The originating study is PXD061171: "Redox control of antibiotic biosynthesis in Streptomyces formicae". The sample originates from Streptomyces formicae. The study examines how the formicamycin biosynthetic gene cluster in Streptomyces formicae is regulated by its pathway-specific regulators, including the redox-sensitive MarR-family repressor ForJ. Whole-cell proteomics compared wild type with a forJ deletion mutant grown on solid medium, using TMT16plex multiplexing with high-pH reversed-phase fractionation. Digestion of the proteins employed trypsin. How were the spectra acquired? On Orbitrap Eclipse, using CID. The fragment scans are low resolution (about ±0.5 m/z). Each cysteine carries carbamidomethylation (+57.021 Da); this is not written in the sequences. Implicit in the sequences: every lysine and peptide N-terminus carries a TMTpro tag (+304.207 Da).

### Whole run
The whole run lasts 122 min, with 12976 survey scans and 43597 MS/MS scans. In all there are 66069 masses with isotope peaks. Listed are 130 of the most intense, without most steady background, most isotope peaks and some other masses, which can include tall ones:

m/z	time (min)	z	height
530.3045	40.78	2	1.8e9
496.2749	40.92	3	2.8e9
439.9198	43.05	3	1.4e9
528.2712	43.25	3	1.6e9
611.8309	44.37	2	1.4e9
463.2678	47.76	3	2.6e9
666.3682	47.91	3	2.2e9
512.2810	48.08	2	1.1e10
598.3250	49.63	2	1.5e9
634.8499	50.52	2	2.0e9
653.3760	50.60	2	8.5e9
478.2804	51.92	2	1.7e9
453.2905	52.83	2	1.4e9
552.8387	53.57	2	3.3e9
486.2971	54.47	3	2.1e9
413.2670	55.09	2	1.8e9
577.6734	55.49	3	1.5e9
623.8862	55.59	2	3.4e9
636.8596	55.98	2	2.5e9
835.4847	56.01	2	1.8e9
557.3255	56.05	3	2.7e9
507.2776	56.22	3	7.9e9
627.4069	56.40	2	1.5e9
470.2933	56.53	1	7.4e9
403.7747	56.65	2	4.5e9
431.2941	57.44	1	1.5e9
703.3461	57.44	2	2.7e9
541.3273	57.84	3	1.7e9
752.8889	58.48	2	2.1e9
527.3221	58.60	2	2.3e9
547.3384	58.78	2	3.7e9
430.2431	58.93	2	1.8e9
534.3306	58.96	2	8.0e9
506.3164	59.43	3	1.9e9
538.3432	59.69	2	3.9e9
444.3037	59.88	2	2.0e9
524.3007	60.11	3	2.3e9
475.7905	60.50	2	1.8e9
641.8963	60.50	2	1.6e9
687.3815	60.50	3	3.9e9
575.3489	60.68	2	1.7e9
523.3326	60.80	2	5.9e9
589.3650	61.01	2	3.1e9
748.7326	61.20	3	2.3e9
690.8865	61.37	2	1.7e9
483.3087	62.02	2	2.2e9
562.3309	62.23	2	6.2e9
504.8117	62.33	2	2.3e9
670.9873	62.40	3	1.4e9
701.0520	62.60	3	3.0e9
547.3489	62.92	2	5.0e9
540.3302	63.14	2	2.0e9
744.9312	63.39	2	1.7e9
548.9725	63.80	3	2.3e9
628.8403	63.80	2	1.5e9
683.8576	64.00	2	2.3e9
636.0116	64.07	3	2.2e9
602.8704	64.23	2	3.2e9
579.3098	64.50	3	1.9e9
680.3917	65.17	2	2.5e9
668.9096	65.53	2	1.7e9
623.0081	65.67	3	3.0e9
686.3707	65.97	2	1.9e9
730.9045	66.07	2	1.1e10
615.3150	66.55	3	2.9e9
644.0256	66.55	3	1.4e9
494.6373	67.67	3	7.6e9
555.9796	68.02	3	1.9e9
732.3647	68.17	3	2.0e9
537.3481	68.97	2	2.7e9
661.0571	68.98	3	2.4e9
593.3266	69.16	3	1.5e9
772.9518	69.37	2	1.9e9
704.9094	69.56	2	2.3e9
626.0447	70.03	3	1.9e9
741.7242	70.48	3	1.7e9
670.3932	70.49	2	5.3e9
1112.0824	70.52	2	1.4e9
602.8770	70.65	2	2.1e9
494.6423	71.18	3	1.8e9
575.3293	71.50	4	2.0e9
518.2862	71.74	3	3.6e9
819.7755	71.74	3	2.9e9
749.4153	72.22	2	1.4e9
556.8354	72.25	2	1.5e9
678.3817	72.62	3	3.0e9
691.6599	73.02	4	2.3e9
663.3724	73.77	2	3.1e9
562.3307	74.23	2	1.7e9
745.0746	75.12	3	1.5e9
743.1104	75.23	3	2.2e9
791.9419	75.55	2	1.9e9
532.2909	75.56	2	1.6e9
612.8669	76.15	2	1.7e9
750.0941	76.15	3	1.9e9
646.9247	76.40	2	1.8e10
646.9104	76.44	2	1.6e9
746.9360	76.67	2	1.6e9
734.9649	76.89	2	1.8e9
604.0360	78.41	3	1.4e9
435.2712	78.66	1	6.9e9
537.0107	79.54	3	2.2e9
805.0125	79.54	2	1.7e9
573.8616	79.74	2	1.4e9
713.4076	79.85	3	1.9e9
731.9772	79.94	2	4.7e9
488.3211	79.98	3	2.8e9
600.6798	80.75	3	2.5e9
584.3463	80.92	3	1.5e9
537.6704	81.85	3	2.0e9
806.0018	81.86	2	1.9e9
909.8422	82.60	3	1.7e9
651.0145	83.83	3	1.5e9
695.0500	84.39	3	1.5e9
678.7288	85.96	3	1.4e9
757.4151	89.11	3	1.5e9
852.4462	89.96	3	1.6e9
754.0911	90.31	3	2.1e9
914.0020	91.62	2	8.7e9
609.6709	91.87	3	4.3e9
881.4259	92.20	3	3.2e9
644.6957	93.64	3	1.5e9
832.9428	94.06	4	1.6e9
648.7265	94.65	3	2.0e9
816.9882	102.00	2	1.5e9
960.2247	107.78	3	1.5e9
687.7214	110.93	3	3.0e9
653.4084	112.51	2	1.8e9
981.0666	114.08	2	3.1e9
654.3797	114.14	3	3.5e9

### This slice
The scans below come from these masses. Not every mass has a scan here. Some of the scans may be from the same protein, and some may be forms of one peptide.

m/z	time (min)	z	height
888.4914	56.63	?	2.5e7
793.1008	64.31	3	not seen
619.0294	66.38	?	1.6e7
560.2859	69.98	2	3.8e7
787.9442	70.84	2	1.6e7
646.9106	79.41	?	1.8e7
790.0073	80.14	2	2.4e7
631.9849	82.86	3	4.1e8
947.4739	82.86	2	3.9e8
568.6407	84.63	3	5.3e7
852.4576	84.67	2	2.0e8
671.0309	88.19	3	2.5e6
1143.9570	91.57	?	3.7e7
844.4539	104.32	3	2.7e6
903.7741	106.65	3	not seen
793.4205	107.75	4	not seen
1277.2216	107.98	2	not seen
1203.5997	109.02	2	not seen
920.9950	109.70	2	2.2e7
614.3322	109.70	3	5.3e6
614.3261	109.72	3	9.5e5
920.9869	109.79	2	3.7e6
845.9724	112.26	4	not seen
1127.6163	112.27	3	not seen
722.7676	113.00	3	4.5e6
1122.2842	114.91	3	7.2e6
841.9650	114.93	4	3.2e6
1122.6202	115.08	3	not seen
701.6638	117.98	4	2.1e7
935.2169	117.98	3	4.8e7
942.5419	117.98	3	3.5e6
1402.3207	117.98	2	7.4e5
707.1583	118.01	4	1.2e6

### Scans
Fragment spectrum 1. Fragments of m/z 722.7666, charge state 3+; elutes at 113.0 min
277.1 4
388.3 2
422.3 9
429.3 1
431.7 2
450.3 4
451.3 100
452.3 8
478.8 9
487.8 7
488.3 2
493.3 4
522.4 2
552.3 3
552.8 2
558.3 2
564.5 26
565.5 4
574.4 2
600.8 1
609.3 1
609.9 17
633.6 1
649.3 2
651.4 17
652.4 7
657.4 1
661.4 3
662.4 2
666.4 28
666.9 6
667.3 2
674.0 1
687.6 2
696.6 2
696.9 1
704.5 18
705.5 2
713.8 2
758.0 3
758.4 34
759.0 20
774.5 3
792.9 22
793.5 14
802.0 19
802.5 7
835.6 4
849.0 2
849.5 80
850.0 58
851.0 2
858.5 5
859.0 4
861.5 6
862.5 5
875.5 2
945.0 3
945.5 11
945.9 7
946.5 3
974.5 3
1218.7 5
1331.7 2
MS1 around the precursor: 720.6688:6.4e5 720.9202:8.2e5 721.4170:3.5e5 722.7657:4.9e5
Annotated peaks: y1 at 451.3; y2 at 564.5; y3 at 651.4; y5 at 835.6; b4 at 661.4; b5 at 774.5; b6 at 875.5; b7 at 974.5; b7²⁺ at 487.8; b8²⁺ at 552.3; b9 at 1218.7; b9²⁺ at 609.9; b10 at 1331.7; b10²⁺ at 666.4; b12²⁺ at 758.4; b13²⁺ at 802.0; y4-H2O at 704.5; b7-H2O²⁺ at 478.8; b13-H2O²⁺ at 792.9; b14-H2O²⁺ at 849.5; y1 M+1 at 452.3; y2 M+1 at 565.5; y3 M+1 at 652.4; y4-H2O M+1 at 705.5
Best candidate: DAGILTVEDIIASIK
Certainty: 99%

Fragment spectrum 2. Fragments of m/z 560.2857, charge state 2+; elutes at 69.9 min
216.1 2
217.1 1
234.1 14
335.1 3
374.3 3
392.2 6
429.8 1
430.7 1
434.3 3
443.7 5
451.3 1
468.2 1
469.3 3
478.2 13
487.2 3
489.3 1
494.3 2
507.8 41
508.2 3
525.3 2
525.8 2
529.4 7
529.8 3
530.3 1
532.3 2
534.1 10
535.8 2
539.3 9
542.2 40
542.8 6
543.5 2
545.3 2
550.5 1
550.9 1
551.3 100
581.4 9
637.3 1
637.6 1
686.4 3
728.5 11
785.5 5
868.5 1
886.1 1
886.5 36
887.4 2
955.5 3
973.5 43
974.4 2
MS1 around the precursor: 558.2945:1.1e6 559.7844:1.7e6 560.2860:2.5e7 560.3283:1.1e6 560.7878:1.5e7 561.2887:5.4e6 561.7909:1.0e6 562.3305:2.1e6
Annotated peaks: y2 at 234.1; y3 at 335.1; y4 at 392.2; y5 at 539.3; y6 at 686.4; b1 at 434.3; b2 at 581.4; b3 at 728.5; b4 at 785.5; b5 at 886.5; b6 at 973.5; y2-H2O at 216.1; y4-H2O at 374.3; b6-H2O at 955.5; p-H2O²⁺ at 551.3; b5 M+1 at 887.4; b6 M+1 at 974.4
Best candidate: EFFGTSQ
Certainty: 99%

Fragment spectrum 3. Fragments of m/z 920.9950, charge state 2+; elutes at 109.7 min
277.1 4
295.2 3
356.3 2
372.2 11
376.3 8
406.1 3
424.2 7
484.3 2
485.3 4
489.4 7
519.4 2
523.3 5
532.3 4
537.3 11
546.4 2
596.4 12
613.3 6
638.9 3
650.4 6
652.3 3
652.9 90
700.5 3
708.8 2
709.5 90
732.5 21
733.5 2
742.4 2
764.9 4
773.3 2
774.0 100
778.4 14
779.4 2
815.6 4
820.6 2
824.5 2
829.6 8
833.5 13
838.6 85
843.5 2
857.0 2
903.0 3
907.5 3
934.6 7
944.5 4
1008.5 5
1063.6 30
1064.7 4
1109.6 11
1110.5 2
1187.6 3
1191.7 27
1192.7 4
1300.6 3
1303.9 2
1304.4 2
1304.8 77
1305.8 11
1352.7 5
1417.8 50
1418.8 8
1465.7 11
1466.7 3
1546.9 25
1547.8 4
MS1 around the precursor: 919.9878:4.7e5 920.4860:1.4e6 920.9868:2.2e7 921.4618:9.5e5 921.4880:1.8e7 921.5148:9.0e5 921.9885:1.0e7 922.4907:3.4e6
Annotated peaks: y2 at 295.2; y3 at 424.2; y4 at 537.3; y5 at 650.4; y6 at 778.4; y7 at 907.5; y8 at 1008.5; y9 at 1109.6; y11 at 1352.7; y12 at 1465.7; b1 at 376.3; b2 at 489.4; b3 at 546.4; b4 at 732.5; b5 at 833.5; b6 at 934.6; b7 at 1063.6; b8 at 1191.7; b9 at 1304.8; b10 at 1417.8; b11 at 1546.9; y2-H2O at 277.1; y3-H2O at 406.1; b5-H2O at 815.6; b4 M+1 at 733.5; y6 M+1 at 779.4; b7 M+1 at 1064.7; y9 M+1 at 1110.5; b8 M+1 at 1192.7; b9 M+1 at 1305.8; b10 M+1 at 1418.8; y12 M+1 at 1466.7; b11 M+1 at 1547.8
Best candidate: ALGWTTEQILEEF
Certainty: 90%

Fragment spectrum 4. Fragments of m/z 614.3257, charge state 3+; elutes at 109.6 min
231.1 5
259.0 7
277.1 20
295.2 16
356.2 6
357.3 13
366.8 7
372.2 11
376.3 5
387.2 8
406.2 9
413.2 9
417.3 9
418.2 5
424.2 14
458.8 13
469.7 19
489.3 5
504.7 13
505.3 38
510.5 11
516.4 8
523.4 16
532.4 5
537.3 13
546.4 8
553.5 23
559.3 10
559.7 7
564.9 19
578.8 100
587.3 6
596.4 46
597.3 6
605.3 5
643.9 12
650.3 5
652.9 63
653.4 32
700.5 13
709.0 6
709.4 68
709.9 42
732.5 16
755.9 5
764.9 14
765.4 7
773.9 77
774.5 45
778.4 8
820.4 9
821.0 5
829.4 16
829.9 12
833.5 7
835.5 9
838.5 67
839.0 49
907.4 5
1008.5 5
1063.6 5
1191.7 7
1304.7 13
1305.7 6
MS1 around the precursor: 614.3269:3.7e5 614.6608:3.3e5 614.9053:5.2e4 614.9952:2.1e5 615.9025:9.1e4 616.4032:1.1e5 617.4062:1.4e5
The same neutral mass as scan 3, in a different charge state and at about the same time. The peaks in common include scan 3's b9, y2, y3, y4, y5, y6, y7 and y8.
Annotated peaks: y2 at 295.2; y3 at 424.2; y4 at 537.3; y5 at 650.3; y6 at 778.4; y7 at 907.4; y8 at 1008.5; b1 at 376.3; b2 at 489.3; b3 at 546.4; b4 at 732.5; b4²⁺ at 366.8; b5 at 833.5; b5²⁺ at 417.3; b7 at 1063.6; b7²⁺ at 532.4; b8 at 1191.7; b8²⁺ at 596.4; b9 at 1304.7; b9²⁺ at 652.9; b10²⁺ at 709.4; b11²⁺ at 773.9; b12²⁺ at 838.5; y2-H2O at 277.1; y3-H2O at 406.2; b6-H2O²⁺ at 458.8; b7-H2O²⁺ at 523.4; b8-H2O²⁺ at 587.3; b9-H2O²⁺ at 643.9; b10-H2O²⁺ at 700.5; b11-H2O²⁺ at 764.9; b12-H2O²⁺ at 829.4; b9 M+1 at 1305.7
Best candidate: ALGWTTEQILEEF
Certainty: 90%

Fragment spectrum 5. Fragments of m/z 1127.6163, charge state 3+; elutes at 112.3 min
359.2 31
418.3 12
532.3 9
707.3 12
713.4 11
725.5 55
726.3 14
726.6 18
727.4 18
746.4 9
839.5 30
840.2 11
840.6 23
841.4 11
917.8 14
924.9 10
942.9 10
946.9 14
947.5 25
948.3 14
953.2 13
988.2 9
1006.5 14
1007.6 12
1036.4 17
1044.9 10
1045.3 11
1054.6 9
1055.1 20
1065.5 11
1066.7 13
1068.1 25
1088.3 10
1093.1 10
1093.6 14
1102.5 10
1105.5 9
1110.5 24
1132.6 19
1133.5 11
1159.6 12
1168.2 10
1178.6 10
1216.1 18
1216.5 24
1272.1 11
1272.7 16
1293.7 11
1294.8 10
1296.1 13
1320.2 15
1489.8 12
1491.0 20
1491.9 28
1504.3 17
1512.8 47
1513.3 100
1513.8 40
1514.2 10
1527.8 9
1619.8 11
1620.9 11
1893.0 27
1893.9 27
Annotated peaks: y3 at 359.2; y7 at 725.5; y8 at 839.5; y10 at 1065.5; y11 at 1178.6; y12 at 1293.7; b1 at 418.3; b7 at 1132.6; b16²⁺ at 1044.9; b17²⁺ at 1102.5; b20²⁺ at 1272.1; b17-H2O²⁺ at 1093.1; y18²⁺ or b14²⁺ at 946.9; y14 or b10 at 1489.8; y7 M+1 at 726.3; b7 M+1 at 1133.5; y12 M+1 at 1294.8
Best candidate: ILPIEDM[Oxidation]PFLEDGTPVDIILNPLGVPSR
Certainty: 90%

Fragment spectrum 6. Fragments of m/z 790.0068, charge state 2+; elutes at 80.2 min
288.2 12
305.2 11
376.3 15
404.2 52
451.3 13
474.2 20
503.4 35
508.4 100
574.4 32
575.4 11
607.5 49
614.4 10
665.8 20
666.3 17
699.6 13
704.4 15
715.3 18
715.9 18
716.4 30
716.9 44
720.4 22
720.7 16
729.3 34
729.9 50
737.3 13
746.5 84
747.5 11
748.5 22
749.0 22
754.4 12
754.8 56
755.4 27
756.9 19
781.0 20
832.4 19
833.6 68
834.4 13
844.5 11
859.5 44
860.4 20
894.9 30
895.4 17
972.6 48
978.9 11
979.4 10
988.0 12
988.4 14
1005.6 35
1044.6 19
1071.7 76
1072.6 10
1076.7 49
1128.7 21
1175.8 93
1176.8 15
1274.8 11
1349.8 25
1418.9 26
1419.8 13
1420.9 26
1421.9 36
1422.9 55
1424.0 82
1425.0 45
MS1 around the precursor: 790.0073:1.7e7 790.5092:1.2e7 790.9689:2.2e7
Annotated peaks: y1 at 451.3; y2 at 508.4; y3 at 607.5; y4 at 720.4; y5 at 833.6; y7 at 1005.6; y8 at 1076.7; y9 at 1175.8; b1 at 404.2; b2 at 503.4; b3 at 574.4; b5 at 746.5; b6 at 859.5; b7 at 972.6; b8 at 1071.7; b9 at 1128.7; a1 at 376.3; p-H2O²⁺ at 781.0; b3 M+1 at 575.4; b5 M+1 at 747.5; y5 M+1 at 834.4; b6 M+1 at 860.4; b8 M+1 at 1072.6; y9 M+1 at 1176.8
Best candidate: VVAGDILVGK
Certainty: 99%

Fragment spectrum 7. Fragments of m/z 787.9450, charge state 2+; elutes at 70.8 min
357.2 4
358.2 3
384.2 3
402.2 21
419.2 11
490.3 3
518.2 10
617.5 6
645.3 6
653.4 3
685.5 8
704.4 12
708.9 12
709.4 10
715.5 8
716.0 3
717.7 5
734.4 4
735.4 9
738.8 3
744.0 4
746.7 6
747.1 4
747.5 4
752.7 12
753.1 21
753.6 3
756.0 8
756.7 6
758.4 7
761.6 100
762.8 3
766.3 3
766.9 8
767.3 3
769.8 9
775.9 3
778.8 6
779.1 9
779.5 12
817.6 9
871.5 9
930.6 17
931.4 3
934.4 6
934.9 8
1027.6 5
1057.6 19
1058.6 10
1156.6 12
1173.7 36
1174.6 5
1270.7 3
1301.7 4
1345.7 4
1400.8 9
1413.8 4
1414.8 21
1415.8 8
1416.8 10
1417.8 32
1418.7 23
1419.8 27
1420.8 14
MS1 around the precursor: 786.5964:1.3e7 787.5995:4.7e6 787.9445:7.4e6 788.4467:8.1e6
Annotated peaks: y3 at 402.2; y5 at 645.3; y6 at 758.4; y7 at 871.5; y9 at 1057.6; y10 at 1156.6; b1 at 419.2; b2 at 518.2; b4 at 704.4; b5 at 817.6; b6 at 930.6; b8 at 1173.7; b9 at 1301.7; b10 at 1400.8; y3-H2O at 384.2; a2 at 490.3; p-H2O²⁺ at 779.1; b6 M+1 at 931.4; b8 M+1 at 1174.6
Best candidate: NVGELIQN[Deamidated]QVR
Certainty: 99%

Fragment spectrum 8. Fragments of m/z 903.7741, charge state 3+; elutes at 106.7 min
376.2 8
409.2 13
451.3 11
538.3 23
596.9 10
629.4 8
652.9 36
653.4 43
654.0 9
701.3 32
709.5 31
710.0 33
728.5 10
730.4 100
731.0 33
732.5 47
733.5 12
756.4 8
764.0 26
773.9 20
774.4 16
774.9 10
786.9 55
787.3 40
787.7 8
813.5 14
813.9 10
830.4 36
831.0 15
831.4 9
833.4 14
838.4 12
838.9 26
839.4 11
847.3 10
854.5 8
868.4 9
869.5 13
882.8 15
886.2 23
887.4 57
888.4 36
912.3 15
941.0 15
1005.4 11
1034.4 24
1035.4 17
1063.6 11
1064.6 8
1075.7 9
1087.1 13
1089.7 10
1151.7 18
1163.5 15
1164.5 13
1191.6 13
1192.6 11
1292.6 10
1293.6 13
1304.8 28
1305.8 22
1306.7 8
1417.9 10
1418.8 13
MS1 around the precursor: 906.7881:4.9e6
Compared with scan 3, the neutral mass is about 868.33 Da heavier. Shared peaks include that scan's b1, b4, b5, b7, b8, b9 and b10. Moved by the same mass: scan 3's y2 to 1163.5 (y9 here), y3 to 1292.6 (y10 here).
Annotated peaks: y3 at 409.2; y4 at 538.3; y5 at 701.3; y6 at 830.4; y7 at 887.4; y8 at 1034.4; y9 at 1163.5; y10 at 1292.6; b1 at 376.2; b4 at 732.5; b5 at 833.4; b7 at 1063.6; b8 at 1191.6; b9 at 1304.8; b9²⁺ at 652.9; b10 at 1417.9; b10²⁺ at 709.5; b11²⁺ at 773.9; b12²⁺ at 838.4; b13²⁺ at 912.3; b14²⁺ at 941.0; b4 M+1 at 733.5; y8 M+1 at 1035.4; b7 M+1 at 1064.6; y9 M+1 at 1164.5; b8 M+1 at 1192.6; b9 M+1 at 1305.8
Best candidate: ALGWTTEQILEEFGEYESM[Oxidation]R
Certainty: 99%

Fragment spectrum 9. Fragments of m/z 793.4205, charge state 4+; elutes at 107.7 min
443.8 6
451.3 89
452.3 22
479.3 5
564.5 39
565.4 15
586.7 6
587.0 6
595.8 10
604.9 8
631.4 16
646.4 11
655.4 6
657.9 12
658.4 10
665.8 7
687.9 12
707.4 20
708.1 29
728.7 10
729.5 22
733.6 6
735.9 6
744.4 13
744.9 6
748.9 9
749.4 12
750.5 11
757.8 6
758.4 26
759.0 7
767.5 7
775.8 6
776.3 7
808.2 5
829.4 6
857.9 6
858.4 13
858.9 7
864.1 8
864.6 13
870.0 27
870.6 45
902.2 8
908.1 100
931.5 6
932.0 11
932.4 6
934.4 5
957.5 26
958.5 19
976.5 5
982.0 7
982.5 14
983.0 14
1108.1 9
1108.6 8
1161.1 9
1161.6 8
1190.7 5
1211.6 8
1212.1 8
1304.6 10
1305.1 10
Annotated peaks: y1 at 451.3; y2 at 564.5; y8²⁺ at 604.9; y9²⁺ at 655.4; b6 at 957.5; b11²⁺ at 758.4; b13²⁺ at 857.9; b14²⁺ at 932.0; b15²⁺ at 982.5; y8-H2O at 1190.7; y13-H2O²⁺ at 870.6; b11-H2O²⁺ at 748.9; y1 M+1 at 452.3; y2 M+1 at 565.4; b6 M+1 at 958.5
Best candidate: DFTFAAPLFVTAEFTNNETGEIK
Certainty: 90%

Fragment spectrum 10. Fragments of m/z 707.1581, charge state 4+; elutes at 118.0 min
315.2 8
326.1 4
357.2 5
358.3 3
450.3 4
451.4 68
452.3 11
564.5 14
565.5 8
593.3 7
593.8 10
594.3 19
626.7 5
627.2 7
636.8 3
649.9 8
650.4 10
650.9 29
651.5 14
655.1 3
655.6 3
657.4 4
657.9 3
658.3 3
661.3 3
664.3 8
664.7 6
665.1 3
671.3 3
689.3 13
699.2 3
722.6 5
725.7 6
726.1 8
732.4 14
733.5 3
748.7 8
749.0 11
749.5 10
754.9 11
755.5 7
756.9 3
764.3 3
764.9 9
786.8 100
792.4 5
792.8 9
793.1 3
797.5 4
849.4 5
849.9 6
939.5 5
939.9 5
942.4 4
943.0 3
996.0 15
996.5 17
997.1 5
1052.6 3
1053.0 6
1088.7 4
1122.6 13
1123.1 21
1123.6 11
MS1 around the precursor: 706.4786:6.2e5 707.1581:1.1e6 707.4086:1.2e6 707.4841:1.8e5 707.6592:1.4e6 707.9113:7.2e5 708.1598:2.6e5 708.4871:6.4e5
Annotated peaks: y1 at 451.4; y2 at 564.5; y3 at 651.5; y4 at 722.6; y11²⁺ at 764.9; y13²⁺ at 849.4; b4 at 661.3; b5 at 732.4; b11²⁺ at 649.9; b16²⁺ at 939.5; b17²⁺ at 996.0; b18²⁺ at 1052.6; b20-H2O²⁺ at 1122.6; y1 M+1 at 452.3; b5 M+1 at 733.5
Best candidate: LGADAPLDAGILTVEDIIASIK plus a sodium ion in place of a proton (+21.982 Da), site not determined
Certainty: 40%

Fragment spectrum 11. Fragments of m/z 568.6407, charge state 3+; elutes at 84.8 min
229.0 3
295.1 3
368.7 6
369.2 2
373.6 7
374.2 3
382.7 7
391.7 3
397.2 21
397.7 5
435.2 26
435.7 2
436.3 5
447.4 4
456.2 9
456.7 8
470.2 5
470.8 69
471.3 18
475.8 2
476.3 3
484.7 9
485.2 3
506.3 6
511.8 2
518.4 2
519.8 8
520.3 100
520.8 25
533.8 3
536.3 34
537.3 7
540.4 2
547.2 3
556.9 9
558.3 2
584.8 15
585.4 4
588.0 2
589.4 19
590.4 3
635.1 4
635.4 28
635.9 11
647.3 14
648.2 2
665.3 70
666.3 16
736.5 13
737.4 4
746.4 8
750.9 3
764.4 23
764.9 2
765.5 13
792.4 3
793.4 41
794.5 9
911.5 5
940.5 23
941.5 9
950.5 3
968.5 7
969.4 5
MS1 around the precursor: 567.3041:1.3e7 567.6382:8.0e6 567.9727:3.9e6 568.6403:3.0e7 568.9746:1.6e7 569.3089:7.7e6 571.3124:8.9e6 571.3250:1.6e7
Annotated peaks: y3 at 435.2; y4 at 536.3; y5 at 665.3; y6 at 764.4; y6²⁺ at 382.7; y7 at 911.5; y7²⁺ at 456.2; y8 at 968.5; y8²⁺ at 484.7; y9²⁺ at 558.3; b2 at 518.4; b3 at 589.4; b4 at 736.5; b5 at 793.4; b5²⁺ at 397.2; b6 at 940.5; b6²⁺ at 470.8; b7²⁺ at 520.3; b9²⁺ at 635.4; y5-H2O at 647.3; y6-H2O at 746.4; y8-H2O at 950.5; b8²⁺ or y10-H2O²⁺ at 584.8; y4 M+1 at 537.3; b3 M+1 at 590.4; y5-H2O M+1 at 648.2; y5 M+1 at 666.3; b4 M+1 at 737.4; b5 M+1 at 794.5; b6 M+1 at 941.5; y8 M+1 at 969.4
Best candidate: VNAFGFVETPYR
Certainty: 99%

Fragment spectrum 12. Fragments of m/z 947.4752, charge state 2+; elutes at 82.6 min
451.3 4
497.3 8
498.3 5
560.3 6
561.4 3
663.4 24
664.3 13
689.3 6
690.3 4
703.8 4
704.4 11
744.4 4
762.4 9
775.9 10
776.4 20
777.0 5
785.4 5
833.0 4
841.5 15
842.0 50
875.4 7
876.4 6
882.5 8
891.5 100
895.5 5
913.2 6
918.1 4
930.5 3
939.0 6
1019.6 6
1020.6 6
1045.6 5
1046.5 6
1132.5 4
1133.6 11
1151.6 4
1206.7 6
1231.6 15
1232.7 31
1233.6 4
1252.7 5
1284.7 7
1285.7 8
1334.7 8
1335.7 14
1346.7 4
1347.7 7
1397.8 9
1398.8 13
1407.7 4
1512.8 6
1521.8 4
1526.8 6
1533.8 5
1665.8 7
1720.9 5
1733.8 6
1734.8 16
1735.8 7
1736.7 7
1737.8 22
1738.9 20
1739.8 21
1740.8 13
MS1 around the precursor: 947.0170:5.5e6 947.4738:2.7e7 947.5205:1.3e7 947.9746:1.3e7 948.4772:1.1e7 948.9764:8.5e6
Annotated peaks: y4 at 560.3; y5 at 689.3; y7 at 875.4; y9 at 1045.6; y10 at 1132.5; y11 at 1231.6; y12 at 1346.7; b3 at 663.4; b4 at 762.4; b7 at 1019.6; b10 at 1334.7; b4-H2O at 744.4; b3 M+1 at 664.3
Best candidate: GWDVSGLGEEWAQR
Certainty: 90%

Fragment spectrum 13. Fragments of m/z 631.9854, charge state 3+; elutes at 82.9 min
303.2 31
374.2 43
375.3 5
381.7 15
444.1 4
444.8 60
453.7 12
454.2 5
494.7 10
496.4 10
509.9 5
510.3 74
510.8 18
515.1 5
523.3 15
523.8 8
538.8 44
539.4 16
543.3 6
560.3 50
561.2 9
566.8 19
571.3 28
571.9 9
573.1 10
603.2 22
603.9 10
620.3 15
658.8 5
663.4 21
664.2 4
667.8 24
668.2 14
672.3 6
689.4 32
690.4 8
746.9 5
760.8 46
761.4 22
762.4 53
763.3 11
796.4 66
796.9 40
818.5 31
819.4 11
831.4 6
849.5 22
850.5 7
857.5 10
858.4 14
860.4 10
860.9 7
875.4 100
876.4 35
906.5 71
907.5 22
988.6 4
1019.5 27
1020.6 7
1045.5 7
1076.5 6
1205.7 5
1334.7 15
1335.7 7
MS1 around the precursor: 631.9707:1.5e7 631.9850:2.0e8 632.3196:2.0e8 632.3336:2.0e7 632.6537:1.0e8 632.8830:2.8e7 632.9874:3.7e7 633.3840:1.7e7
The same neutral mass as scan 12, at another charge and at about the same time. Recurring here: scan 12's b3, b4, b7, b10, y4, y5, y7 and y9.
Annotated peaks: y2 at 303.2; y3 at 374.2; y4 at 560.3; y5 at 689.4; y6 at 818.5; y7 at 875.4; y8 at 988.6; y8²⁺ at 494.7; y9 at 1045.5; y9²⁺ at 523.3; y10²⁺ at 566.8; b3 at 663.4; b4 at 762.4; b4²⁺ at 381.7; b5 at 849.5; b6 at 906.5; b7 at 1019.5; b7²⁺ at 510.3; b8 at 1076.5; b8²⁺ at 538.8; b9 at 1205.7; b9²⁺ at 603.2; b10 at 1334.7; b10²⁺ at 667.8; b11²⁺ at 760.8; b12²⁺ at 796.4; b13²⁺ at 860.4; y4-NH3 at 543.3; y5-NH3 at 672.3; y7-NH3 at 858.4; b5-H2O at 831.4; b10-H2O²⁺ at 658.8; y3 M+1 at 375.3; y4 M+1 at 561.2; b3 M+1 at 664.2; y5 M+1 at 690.4; b4 M+1 at 763.3; y6 M+1 at 819.4; b5 M+1 at 850.5; y7 M+1 at 876.4; b6 M+1 at 907.5; b7 M+1 at 1020.6; b10 M+1 at 1335.7
Best candidate: GWDVSGLGEEWAQR
Certainty: 99%

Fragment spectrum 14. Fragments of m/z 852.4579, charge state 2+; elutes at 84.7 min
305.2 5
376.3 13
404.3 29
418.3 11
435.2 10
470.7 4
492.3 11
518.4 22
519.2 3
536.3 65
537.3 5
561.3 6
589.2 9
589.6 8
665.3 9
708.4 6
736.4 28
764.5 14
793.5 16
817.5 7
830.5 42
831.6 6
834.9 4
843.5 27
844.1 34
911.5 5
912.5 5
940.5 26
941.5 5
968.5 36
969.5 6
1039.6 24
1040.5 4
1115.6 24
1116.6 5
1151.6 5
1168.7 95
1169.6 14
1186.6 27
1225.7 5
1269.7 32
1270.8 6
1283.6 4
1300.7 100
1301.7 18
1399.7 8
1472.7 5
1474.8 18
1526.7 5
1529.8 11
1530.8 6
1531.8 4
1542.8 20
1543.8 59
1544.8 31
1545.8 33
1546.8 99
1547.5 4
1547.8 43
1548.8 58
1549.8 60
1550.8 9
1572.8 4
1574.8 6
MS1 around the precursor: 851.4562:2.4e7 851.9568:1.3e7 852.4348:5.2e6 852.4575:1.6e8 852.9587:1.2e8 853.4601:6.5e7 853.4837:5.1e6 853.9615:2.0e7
Same neutral mass as scan 11, at another charge and at about the same time. The peaks in common include scan 11's b5, b6, y3, y4, y5, y6, y7 and y8.
Annotated peaks: y3 at 435.2; y4 at 536.3; y5 at 665.3; y6 at 764.5; y7 at 911.5; y8 at 968.5; y9 at 1115.6; y10 at 1186.6; y11 at 1300.7; b1 at 404.3; b2 at 518.4; b3 at 589.2; b4 at 736.4; b5 at 793.5; b6 at 940.5; b7 at 1039.6; b8 at 1168.7; b9 at 1269.7; b11 at 1529.8; y3-NH3 at 418.3; y11-NH3 at 1283.6; b8-NH3 at 1151.6; a1 at 376.3; a3 at 561.3; a4 at 708.4; a6 at 912.5; p-H2O²⁺ at 843.5; y4 M+1 at 537.3; b6 M+1 at 941.5; y8 M+1 at 969.5; b7 M+1 at 1040.5; y9 M+1 at 1116.6; b8 M+1 at 1169.6; b9 M+1 at 1270.8; y11 M+1 at 1301.7; b11 M+1 at 1530.8
Best candidate: VNAFGFVETPYR
Certainty: 99%

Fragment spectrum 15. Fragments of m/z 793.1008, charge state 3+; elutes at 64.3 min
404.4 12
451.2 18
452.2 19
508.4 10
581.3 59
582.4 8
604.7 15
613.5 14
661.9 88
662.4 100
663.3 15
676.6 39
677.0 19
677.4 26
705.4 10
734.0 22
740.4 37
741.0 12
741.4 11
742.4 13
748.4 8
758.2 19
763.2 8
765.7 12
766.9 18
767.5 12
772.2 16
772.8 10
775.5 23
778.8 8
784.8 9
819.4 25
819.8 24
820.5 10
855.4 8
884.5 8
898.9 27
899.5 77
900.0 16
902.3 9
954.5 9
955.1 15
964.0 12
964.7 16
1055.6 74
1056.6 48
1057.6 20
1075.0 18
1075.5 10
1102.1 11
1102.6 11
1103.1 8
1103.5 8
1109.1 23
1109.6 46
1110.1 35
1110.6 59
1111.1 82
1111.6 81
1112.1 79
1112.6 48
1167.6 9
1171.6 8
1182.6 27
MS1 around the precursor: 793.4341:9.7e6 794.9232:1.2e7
Annotated peaks: y1 at 451.2; y3 at 740.4; y4 at 855.4; y6 at 1055.6; y10²⁺ at 899.5; b1 at 452.2; b2 at 581.3; b4 at 775.5; b5²⁺ at 604.7; b6²⁺ at 661.9; b7²⁺ at 705.4; b9²⁺ at 819.4; b10²⁺ at 884.5; b11²⁺ or y11²⁺ at 964.0; b2 M+1 at 582.4; y6 M+1 at 1056.6
Best candidate: FEPPKN[Deamidated]SIDECK
Certainty: 95%

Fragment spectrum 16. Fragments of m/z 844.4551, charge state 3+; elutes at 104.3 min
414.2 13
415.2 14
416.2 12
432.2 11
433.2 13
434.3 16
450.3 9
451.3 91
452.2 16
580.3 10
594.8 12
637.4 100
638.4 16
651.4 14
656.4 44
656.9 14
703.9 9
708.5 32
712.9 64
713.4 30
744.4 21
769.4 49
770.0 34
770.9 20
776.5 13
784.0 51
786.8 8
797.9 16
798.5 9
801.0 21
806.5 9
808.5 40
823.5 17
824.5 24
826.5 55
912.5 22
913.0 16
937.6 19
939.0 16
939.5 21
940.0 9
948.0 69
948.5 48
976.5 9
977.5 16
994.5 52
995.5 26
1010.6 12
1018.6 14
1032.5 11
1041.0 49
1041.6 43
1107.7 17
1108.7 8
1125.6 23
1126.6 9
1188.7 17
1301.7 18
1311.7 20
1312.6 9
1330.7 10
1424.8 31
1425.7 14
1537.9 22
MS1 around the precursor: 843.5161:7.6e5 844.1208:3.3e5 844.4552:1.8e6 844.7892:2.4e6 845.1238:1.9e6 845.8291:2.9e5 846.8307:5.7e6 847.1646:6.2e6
Annotated peaks: y1 at 451.3; y2 at 637.4; y3 at 708.5; y4 at 823.5; y5 at 937.6; y6 at 994.5; y7 at 1107.7; b4 at 776.5; b6 at 1010.6; b7 at 1125.6; b8 at 1311.7; b8²⁺ at 656.4; b9 at 1424.8; b9²⁺ at 712.9; b10 at 1537.9; b10²⁺ at 769.4; b11²⁺ at 797.9; b13²⁺ at 912.5; b14²⁺ at 948.0; b15²⁺ at 1041.0; y1-NH3 at 434.3; y6-NH3 at 977.5; b14-H2O²⁺ at 939.0; y9²⁺ or b9-H2O²⁺ at 703.9; y1 M+1 at 452.2; y2 M+1 at 638.4; y6 M+1 at 995.5; y7 M+1 at 1108.7; b7 M+1 at 1126.6; b8 M+1 at 1312.6; b9 M+1 at 1425.7
Best candidate: LQTESFDWLLGNDAWK
Certainty: 99%

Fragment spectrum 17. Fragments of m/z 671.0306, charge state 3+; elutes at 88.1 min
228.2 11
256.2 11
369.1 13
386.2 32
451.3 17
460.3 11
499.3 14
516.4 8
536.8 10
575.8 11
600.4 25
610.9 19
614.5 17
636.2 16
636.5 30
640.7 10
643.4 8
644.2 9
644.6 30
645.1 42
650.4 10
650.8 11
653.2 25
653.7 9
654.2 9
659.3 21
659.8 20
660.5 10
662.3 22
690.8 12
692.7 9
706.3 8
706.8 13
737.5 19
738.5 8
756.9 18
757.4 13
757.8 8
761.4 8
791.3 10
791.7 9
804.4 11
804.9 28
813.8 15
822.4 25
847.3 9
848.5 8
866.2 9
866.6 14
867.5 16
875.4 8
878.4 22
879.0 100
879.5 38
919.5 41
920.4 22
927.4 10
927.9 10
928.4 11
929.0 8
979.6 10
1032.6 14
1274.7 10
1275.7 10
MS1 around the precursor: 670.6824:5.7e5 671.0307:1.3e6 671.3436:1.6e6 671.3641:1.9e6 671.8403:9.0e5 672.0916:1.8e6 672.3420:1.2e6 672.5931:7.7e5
Annotated peaks: y3 at 386.2; y4 at 499.3; y5 at 600.4; y6 at 737.5; y7 at 866.6; y8 at 979.6; y11²⁺ at 610.9; b6 at 919.5; b7 at 1032.6; b7²⁺ at 516.4; b9 at 1274.7; b11²⁺ at 756.9; b12²⁺ at 813.8; b12-H2O²⁺ at 804.4; a3 at 650.4; y6 M+1 at 738.5; b6 M+1 at 920.4
Best candidate: EDELAGLLEHTIPNR
Certainty: 98%

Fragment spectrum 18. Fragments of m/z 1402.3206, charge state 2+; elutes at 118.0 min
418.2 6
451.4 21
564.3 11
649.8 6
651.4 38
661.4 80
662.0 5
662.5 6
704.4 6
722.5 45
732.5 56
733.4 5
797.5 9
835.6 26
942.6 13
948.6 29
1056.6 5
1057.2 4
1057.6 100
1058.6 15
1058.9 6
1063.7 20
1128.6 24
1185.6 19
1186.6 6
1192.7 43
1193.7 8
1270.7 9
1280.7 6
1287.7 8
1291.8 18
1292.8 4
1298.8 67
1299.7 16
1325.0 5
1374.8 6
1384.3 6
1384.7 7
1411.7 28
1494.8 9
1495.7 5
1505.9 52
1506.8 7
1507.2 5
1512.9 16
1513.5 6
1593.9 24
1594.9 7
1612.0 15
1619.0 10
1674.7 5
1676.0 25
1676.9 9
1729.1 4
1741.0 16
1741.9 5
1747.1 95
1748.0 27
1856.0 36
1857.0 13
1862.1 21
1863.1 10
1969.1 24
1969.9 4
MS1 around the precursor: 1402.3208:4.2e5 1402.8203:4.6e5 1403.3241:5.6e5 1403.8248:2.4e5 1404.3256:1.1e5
Against scan 1, this peptide measures about 637.35 Da heavier. The peaks in common include that scan's y1, y2, y3 and y5. Moved by the same mass: that scan's b4 to 1298.8 (b11 here), b5 to 1411.7 (b12 here), b6 to 1512.9 (b13 here), b7 to 1612.0 (b14 here), b9 to 1856.0 (b16 here).
Annotated peaks: y1 at 451.4; y2 at 564.3; y3 at 651.4; y4 at 722.5; y5 at 835.6; y6 at 948.6; y7 at 1063.7; y8 at 1192.7; y9 at 1291.8; y11 at 1505.9; y12 at 1619.0; y13 at 1676.0; y14 at 1747.1; y15 at 1862.1; b1 at 418.2; b4 at 661.4; b5 at 732.5; b7 at 942.6; b8 at 1057.6; b9 at 1128.6; b10 at 1185.6; b11 at 1298.8; b12 at 1411.7; b13 at 1512.9; b14 at 1612.0; b15 at 1741.0; b16 at 1856.0; b17 at 1969.1; y10-H2O at 1374.8; y14-H2O at 1729.1; b11-H2O at 1280.7; b13-H2O at 1494.8; b14-H2O at 1593.9; a11 at 1270.7; b5 M+1 at 733.4; b8 M+1 at 1058.6; b10 M+1 at 1186.6; y9 M+1 at 1292.8; b11 M+1 at 1299.7; b13-H2O M+1 at 1495.7; y11 M+1 at 1506.8; b14-H2O M+1 at 1594.9; y13 M+1 at 1676.9; b15 M+1 at 1741.9; y14 M+1 at 1748.0; b16 M+1 at 1857.0; y15 M+1 at 1863.1; b17 M+1 at 1969.9
Best candidate: LGADAPLDAGILTVEDIIASIK
Certainty: 99%

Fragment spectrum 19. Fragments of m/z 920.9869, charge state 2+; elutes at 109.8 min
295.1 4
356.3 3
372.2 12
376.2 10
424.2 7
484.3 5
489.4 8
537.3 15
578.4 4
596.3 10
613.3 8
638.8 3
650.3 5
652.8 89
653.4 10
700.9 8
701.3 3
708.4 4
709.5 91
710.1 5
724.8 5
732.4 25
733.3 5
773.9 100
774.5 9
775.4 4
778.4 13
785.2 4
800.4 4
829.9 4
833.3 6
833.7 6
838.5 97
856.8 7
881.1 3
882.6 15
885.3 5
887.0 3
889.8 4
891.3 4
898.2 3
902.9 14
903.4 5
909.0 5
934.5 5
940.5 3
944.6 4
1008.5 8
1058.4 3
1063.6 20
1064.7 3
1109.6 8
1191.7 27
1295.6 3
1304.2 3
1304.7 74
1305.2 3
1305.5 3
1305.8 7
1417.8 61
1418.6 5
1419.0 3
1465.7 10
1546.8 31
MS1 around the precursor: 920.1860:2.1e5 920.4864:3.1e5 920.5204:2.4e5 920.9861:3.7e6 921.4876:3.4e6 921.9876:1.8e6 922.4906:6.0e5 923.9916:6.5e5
The same neutral mass as scan 4, in a different charge state and at about the same time. The peaks in common include scan 4's b8, b9, y2, y3, y4, y5, y6 and y8.
Annotated peaks: y2 at 295.1; y3 at 424.2; y4 at 537.3; y5 at 650.3; y6 at 778.4; y8 at 1008.5; y9 at 1109.6; y10 at 1295.6; y12 at 1465.7; b1 at 376.2; b2 at 489.4; b4 at 732.4; b5 at 833.3; b6 at 934.5; b7 at 1063.6; b8 at 1191.7; b9 at 1304.7; b10 at 1417.8; b11 at 1546.8; b4 M+1 at 733.3; b7 M+1 at 1064.7
Best candidate: ALGWTTEQILEEF
Certainty: 99%

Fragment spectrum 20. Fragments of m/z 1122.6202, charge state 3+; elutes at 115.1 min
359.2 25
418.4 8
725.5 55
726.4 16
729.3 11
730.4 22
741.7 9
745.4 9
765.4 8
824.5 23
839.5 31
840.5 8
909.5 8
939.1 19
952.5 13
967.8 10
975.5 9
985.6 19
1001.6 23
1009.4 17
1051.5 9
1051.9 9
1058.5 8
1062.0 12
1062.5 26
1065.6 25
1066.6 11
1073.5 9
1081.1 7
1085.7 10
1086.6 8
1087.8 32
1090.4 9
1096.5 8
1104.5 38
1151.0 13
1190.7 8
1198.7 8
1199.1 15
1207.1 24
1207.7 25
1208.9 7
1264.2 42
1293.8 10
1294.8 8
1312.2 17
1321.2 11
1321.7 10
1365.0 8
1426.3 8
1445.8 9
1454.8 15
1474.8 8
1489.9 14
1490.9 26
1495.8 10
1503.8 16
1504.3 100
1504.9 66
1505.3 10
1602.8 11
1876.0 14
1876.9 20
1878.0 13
Annotated peaks: y3 at 359.2; y7 at 725.5; y8 at 839.5; y9 at 952.5; y10 at 1065.6; y12 at 1293.8; y14 at 1489.9; y14²⁺ at 745.4; y16²⁺ at 824.5; y22²⁺ at 1190.7; b1 at 418.4; b6 at 985.6; b11 at 1602.8; b14 at 1876.0; b18²⁺ at 1151.0; b19²⁺ at 1207.1; b20²⁺ at 1264.2; b21²⁺ at 1321.2; b25²⁺ at 1503.8; y7 M+1 at 726.4; y8 M+1 at 840.5; y10 M+1 at 1066.6; y12 M+1 at 1294.8
Best candidate: ILPIEDMPFLEDGTPVDIILNPLGVPSR picked at isotope +1
Certainty: 90%

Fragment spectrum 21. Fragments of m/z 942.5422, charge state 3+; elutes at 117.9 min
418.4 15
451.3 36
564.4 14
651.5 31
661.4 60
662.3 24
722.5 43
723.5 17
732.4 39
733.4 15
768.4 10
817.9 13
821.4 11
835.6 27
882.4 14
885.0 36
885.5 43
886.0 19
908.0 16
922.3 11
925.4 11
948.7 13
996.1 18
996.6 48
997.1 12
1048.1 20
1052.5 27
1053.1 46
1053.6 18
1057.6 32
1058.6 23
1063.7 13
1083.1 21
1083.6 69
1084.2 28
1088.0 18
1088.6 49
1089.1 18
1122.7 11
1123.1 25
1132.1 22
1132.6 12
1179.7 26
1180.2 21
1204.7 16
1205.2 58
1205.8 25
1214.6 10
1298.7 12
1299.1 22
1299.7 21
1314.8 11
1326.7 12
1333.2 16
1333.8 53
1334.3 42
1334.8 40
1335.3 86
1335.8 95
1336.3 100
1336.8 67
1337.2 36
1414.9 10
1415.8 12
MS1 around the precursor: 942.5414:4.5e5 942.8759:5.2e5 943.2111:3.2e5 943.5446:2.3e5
Relative to scan 18, the neutral mass is about 21.98 Da heavier. Recurring here: scan 18's b11, y1, y2, y3, y4, y5, y6 and y7. Shifted by that mass: that scan's y8 to 1214.6.
Annotated peaks: y1 at 451.3; y2 at 564.4; y3 at 651.5; y4 at 722.5; y5 at 835.6; y6 at 948.7; y7 at 1063.7; y8 at 1214.6; y10 at 1414.9; y12²⁺ at 821.4; y14²⁺ at 885.0; y17²⁺ at 1048.1; y18²⁺ at 1083.1; y21²⁺ at 1204.7; b4 at 661.4; b5 at 732.4; b8 at 1057.6; b11 at 1298.7; b17²⁺ at 996.1; b18²⁺ at 1053.1; b19²⁺ at 1088.6; b20-H2O²⁺ at 1122.7; b1 or y5²⁺ at 418.4; b4 M+1 at 662.3; y4 M+1 at 723.5; b5 M+1 at 733.4; b8 M+1 at 1058.6
Best candidate: LGADAPLDAGILTVEDIIASIK plus a sodium ion in place of a proton (+21.982 Da), site not determined
Certainty: 90%

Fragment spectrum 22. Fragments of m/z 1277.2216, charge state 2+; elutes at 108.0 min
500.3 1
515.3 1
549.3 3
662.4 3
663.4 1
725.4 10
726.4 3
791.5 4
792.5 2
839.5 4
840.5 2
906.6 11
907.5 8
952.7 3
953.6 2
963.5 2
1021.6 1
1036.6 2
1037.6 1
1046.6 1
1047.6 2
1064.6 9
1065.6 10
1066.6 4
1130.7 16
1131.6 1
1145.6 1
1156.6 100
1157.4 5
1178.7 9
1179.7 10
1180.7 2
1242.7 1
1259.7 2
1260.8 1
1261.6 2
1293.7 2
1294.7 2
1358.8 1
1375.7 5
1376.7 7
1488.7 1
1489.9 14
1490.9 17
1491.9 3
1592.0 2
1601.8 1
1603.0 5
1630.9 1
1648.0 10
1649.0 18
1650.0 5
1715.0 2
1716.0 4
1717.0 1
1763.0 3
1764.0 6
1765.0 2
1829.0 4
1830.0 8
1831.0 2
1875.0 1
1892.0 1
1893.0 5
Against scan 5, the neutral mass is about 827.40 Da lighter. The peaks in common include scan 5's y7, y8, y10 and y11.
Annotated peaks: y5 at 515.3; y7 at 725.4; y8 at 839.5; y9 at 952.7; y10 at 1065.6; y11 at 1178.7; y14 at 1489.9; y16 at 1648.0; y17 at 1763.0; b2 at 549.3; b3 at 662.4; b4 at 791.5; b5 at 906.6; b7 at 1064.6; b10 at 1375.7; b13 at 1715.0; b14 at 1829.0; b7-H2O at 1046.6; b3 M+1 at 663.4; y7 M+1 at 726.4; b4 M+1 at 792.5; y8 M+1 at 840.5; y9 M+1 at 953.6; y10 M+1 at 1066.6
Best candidate: PFLEDGTPVDIILNPLGVPSR
Certainty: 99%

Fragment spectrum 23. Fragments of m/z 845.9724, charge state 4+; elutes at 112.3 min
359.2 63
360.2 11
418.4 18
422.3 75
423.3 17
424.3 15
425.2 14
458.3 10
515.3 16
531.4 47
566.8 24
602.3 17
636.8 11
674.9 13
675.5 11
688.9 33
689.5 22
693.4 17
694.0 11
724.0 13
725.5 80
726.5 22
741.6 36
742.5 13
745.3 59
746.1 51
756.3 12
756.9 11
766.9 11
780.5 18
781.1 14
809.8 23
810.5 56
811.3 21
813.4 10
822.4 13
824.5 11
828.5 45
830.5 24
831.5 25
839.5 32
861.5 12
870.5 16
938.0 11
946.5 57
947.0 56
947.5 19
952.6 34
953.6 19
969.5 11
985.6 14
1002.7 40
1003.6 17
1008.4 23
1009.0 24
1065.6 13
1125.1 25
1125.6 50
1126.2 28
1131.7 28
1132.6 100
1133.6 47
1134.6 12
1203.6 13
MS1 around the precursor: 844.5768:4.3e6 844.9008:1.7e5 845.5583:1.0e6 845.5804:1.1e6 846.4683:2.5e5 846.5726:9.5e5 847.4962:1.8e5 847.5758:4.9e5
Same neutral mass as scan 5, at another charge and at about the same time. The peaks in common include scan 5's b1, b7, y3, y7, y8 and y10.
Annotated peaks: y3 at 359.2; y4 at 458.3; y5 at 515.3; y7 at 725.5; y8 at 839.5; y9 at 952.6; y10 at 1065.6; y14²⁺ at 745.3; y16²⁺ at 824.5; y21²⁺ at 1125.6; b1 at 418.4; b2 at 531.4; b4 at 741.6; b5 at 870.5; b6 at 985.6; b7 at 1132.6; b14²⁺ or y18²⁺ at 946.5; y3 M+1 at 360.2; y7 M+1 at 726.5; b4 M+1 at 742.5; y9 M+1 at 953.6; b7 M+1 at 1133.6
Best candidate: ILPIEDM[Oxidation]PFLEDGTPVDIILNPLGVPSR
Certainty: 90%

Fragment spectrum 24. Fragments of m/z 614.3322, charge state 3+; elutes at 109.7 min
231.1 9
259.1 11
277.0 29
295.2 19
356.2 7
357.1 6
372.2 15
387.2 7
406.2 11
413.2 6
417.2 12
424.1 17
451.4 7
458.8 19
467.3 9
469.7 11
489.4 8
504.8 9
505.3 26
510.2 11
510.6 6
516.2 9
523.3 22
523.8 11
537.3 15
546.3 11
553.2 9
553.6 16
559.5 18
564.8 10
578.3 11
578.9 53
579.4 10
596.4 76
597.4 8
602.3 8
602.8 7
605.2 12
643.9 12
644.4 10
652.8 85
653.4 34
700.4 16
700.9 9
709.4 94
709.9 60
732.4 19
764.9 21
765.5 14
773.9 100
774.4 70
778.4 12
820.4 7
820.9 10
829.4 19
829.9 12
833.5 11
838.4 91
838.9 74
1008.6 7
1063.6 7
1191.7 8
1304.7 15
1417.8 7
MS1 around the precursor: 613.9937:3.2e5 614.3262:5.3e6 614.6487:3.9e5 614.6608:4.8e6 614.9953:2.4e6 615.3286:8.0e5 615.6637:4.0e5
Same neutral mass as scan 3, in a different charge state and at about the same time. Recurring here: scan 3's b8, b9, b10, y2, y3, y4, y6 and y8.
Annotated peaks: y2 at 295.2; y3 at 424.1; y4 at 537.3; y6 at 778.4; y8 at 1008.6; b2 at 489.4; b3 at 546.3; b4 at 732.4; b5 at 833.5; b7 at 1063.6; b8 at 1191.7; b8²⁺ at 596.4; b9 at 1304.7; b9²⁺ at 652.8; b10 at 1417.8; b10²⁺ at 709.4; b11²⁺ at 773.9; b12²⁺ at 838.4; y2-H2O at 277.0; y3-H2O at 406.2; b6-H2O²⁺ at 458.8; b7-H2O²⁺ at 523.3; b9-H2O²⁺ at 643.9; b10-H2O²⁺ at 700.4; b11-H2O²⁺ at 764.9; b12-H2O²⁺ at 829.4
Best candidate: ALGWTTEQILEEF
Certainty: 90%

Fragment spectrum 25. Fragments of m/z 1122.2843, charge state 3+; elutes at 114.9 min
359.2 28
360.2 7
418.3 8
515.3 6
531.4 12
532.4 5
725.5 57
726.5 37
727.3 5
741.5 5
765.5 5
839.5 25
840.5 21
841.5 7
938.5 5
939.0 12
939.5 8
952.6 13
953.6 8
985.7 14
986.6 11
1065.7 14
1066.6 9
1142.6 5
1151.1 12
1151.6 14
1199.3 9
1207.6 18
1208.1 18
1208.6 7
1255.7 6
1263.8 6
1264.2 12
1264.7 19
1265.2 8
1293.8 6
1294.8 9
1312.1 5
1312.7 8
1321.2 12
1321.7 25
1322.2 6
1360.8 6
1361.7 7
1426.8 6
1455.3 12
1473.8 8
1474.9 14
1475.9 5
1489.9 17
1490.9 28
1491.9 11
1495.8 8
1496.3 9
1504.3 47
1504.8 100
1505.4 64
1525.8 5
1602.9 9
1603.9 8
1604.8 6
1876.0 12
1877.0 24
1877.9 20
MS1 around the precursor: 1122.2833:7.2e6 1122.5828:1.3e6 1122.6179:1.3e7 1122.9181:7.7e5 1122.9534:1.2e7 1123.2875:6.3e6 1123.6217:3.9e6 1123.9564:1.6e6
Against scan 5, this peptide measures about 16.00 Da lighter. Shared peaks include scan 5's b1, y3, y7, y8, y10 and y12. Shifted by that mass, divided by the ion's charge: scan 5's b20²⁺ to 1263.8.
Annotated peaks: y3 at 359.2; y5 at 515.3; y7 at 725.5; y8 at 839.5; y9 at 952.6; y10 at 1065.7; y12 at 1293.8; y14 at 1489.9; y24²⁺ at 1312.7; b1 at 418.3; b2 at 531.4; b4 at 741.5; b6 at 985.7; b10 at 1473.8; b11 at 1602.9; b14 at 1876.0; b14²⁺ at 938.5; b18²⁺ at 1151.1; b19²⁺ at 1207.6; b20²⁺ at 1263.8; b21²⁺ at 1321.2; b25²⁺ at 1504.3; y3 M+1 at 360.2; b2 M+1 at 532.4; y9 M+1 at 953.6; b6 M+1 at 986.6; y10 M+1 at 1066.6; b11 M+1 at 1603.9
Best candidate: ILPIEDMPFLEDGTPVDIILNPLGVPSR
Certainty: 99%

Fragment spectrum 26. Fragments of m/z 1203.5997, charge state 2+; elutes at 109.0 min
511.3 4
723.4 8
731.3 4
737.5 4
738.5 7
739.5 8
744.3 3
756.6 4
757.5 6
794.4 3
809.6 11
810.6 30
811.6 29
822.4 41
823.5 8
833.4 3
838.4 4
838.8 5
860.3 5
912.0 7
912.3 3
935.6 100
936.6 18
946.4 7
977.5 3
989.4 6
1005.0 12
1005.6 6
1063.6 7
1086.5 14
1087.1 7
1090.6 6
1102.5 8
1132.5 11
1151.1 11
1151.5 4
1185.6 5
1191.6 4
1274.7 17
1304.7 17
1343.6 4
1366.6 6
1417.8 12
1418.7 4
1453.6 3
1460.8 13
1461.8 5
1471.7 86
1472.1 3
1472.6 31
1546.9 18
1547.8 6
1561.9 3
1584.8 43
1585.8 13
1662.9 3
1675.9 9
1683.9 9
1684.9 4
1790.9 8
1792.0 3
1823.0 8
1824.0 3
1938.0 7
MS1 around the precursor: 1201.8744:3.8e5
Relative to scan 3, the neutral mass is about 565.21 Da heavier. The peaks in common include scan 3's b5, b7, b8, b9, b10 and b11. Shifted by that mass: scan 3's y2 to 860.3 (y7 here), y3 to 989.4 (y8 here), y4 to 1102.5 (y9 here), y6 to 1343.6 (y11 here), y7 to 1472.6 (y12 here).
Annotated peaks: y6 at 731.3; y7 at 860.3; y8 at 989.4; y9 at 1102.5; y11 at 1343.6; y12 at 1472.6; b5 at 833.4; b7 at 1063.6; b8 at 1191.6; b9 at 1304.7; b10 at 1417.8; b11 at 1546.9; b12 at 1675.9; b13 at 1823.0; b10 M+1 at 1418.7; b11 M+1 at 1547.8; b13 M+1 at 1824.0
Best candidate: ALGWTTEQILEEFGEYES
Certainty: 90%

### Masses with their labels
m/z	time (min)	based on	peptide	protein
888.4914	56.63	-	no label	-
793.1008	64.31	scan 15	FEPPKN[Deamidated]SIDECK	rpoB
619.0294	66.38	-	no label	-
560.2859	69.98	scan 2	EFFGTSQ	rpoB
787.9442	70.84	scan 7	NVGELIQN[Deamidated]QVR	rpoB
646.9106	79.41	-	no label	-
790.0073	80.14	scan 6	VVAGDILVGK	rpoB
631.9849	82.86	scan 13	GWDVSGLGEEWAQR	rpoB
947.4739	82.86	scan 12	GWDVSGLGEEWAQR	rpoB
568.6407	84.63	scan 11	VNAFGFVETPYR	rpoB
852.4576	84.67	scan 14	VNAFGFVETPYR	rpoB
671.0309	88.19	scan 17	EDELAGLLEHTIPNR	rpoB
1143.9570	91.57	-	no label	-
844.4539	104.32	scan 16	LQTESFDWLLGNDAWK	rpoB
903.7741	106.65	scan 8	ALGWTTEQILEEFGEYESM[Oxidation]R	rpoB
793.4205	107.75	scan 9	DFTFAAPLFVTAEFTNNETGEIK	rpoB
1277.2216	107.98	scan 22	PFLEDGTPVDIILNPLGVPSR	rpoB
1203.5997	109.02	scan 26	ALGWTTEQILEEFGEYES	rpoB
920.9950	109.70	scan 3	ALGWTTEQILEEF	rpoB
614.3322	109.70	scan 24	ALGWTTEQILEEF	rpoB
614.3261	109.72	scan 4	ALGWTTEQILEEF	rpoB
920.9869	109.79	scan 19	ALGWTTEQILEEF	rpoB
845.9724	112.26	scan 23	ILPIEDM[Oxidation]PFLEDGTPVDIILNPLGVPSR	rpoB
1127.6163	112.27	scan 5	ILPIEDM[Oxidation]PFLEDGTPVDIILNPLGVPSR	rpoB
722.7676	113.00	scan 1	DAGILTVEDIIASIK	rpoB
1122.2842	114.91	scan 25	ILPIEDMPFLEDGTPVDIILNPLGVPSR	rpoB
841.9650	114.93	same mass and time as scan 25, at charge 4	ILPIEDMPFLEDGTPVDIILNPLGVPSR	rpoB
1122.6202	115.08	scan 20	ILPIEDMPFLEDGTPVDIILNPLGVPSR picked at isotope +1	rpoB
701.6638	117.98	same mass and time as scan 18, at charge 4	LGADAPLDAGILTVEDIIASIK	rpoB
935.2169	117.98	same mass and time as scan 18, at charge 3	LGADAPLDAGILTVEDIIASIK	rpoB
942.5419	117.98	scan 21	LGADAPLDAGILTVEDIIASIK, carrying a sodium ion in place of a proton (+21.982 Da) at an undetermined site	rpoB
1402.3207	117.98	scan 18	LGADAPLDAGILTVEDIIASIK	rpoB
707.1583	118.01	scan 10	LGADAPLDAGILTVEDIIASIK plus a sodium ion in place of a proton (+21.982 Da), site not determined (only a guess)	rpoB, if the peptide is right

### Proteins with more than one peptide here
- Scans 1, 2, 3, 4, 5, 6, 7, 8, 9, 11, 12, 13, 14, 15, 16, 17, 18, 19, 20, 21, 22, 23, 24, 25 and 26: 16 peptides of DNA-directed RNA polymerase subunit beta (rpoB, A0A291QE99). These scans cover residues 40-55, 100-111, 114-136, 228-247, 308-329, 366-376, 415-421, 492-503, 782-791, 884-911, 929-942 and 967-981 of its 1161 residues. Scan 10 may belong here too.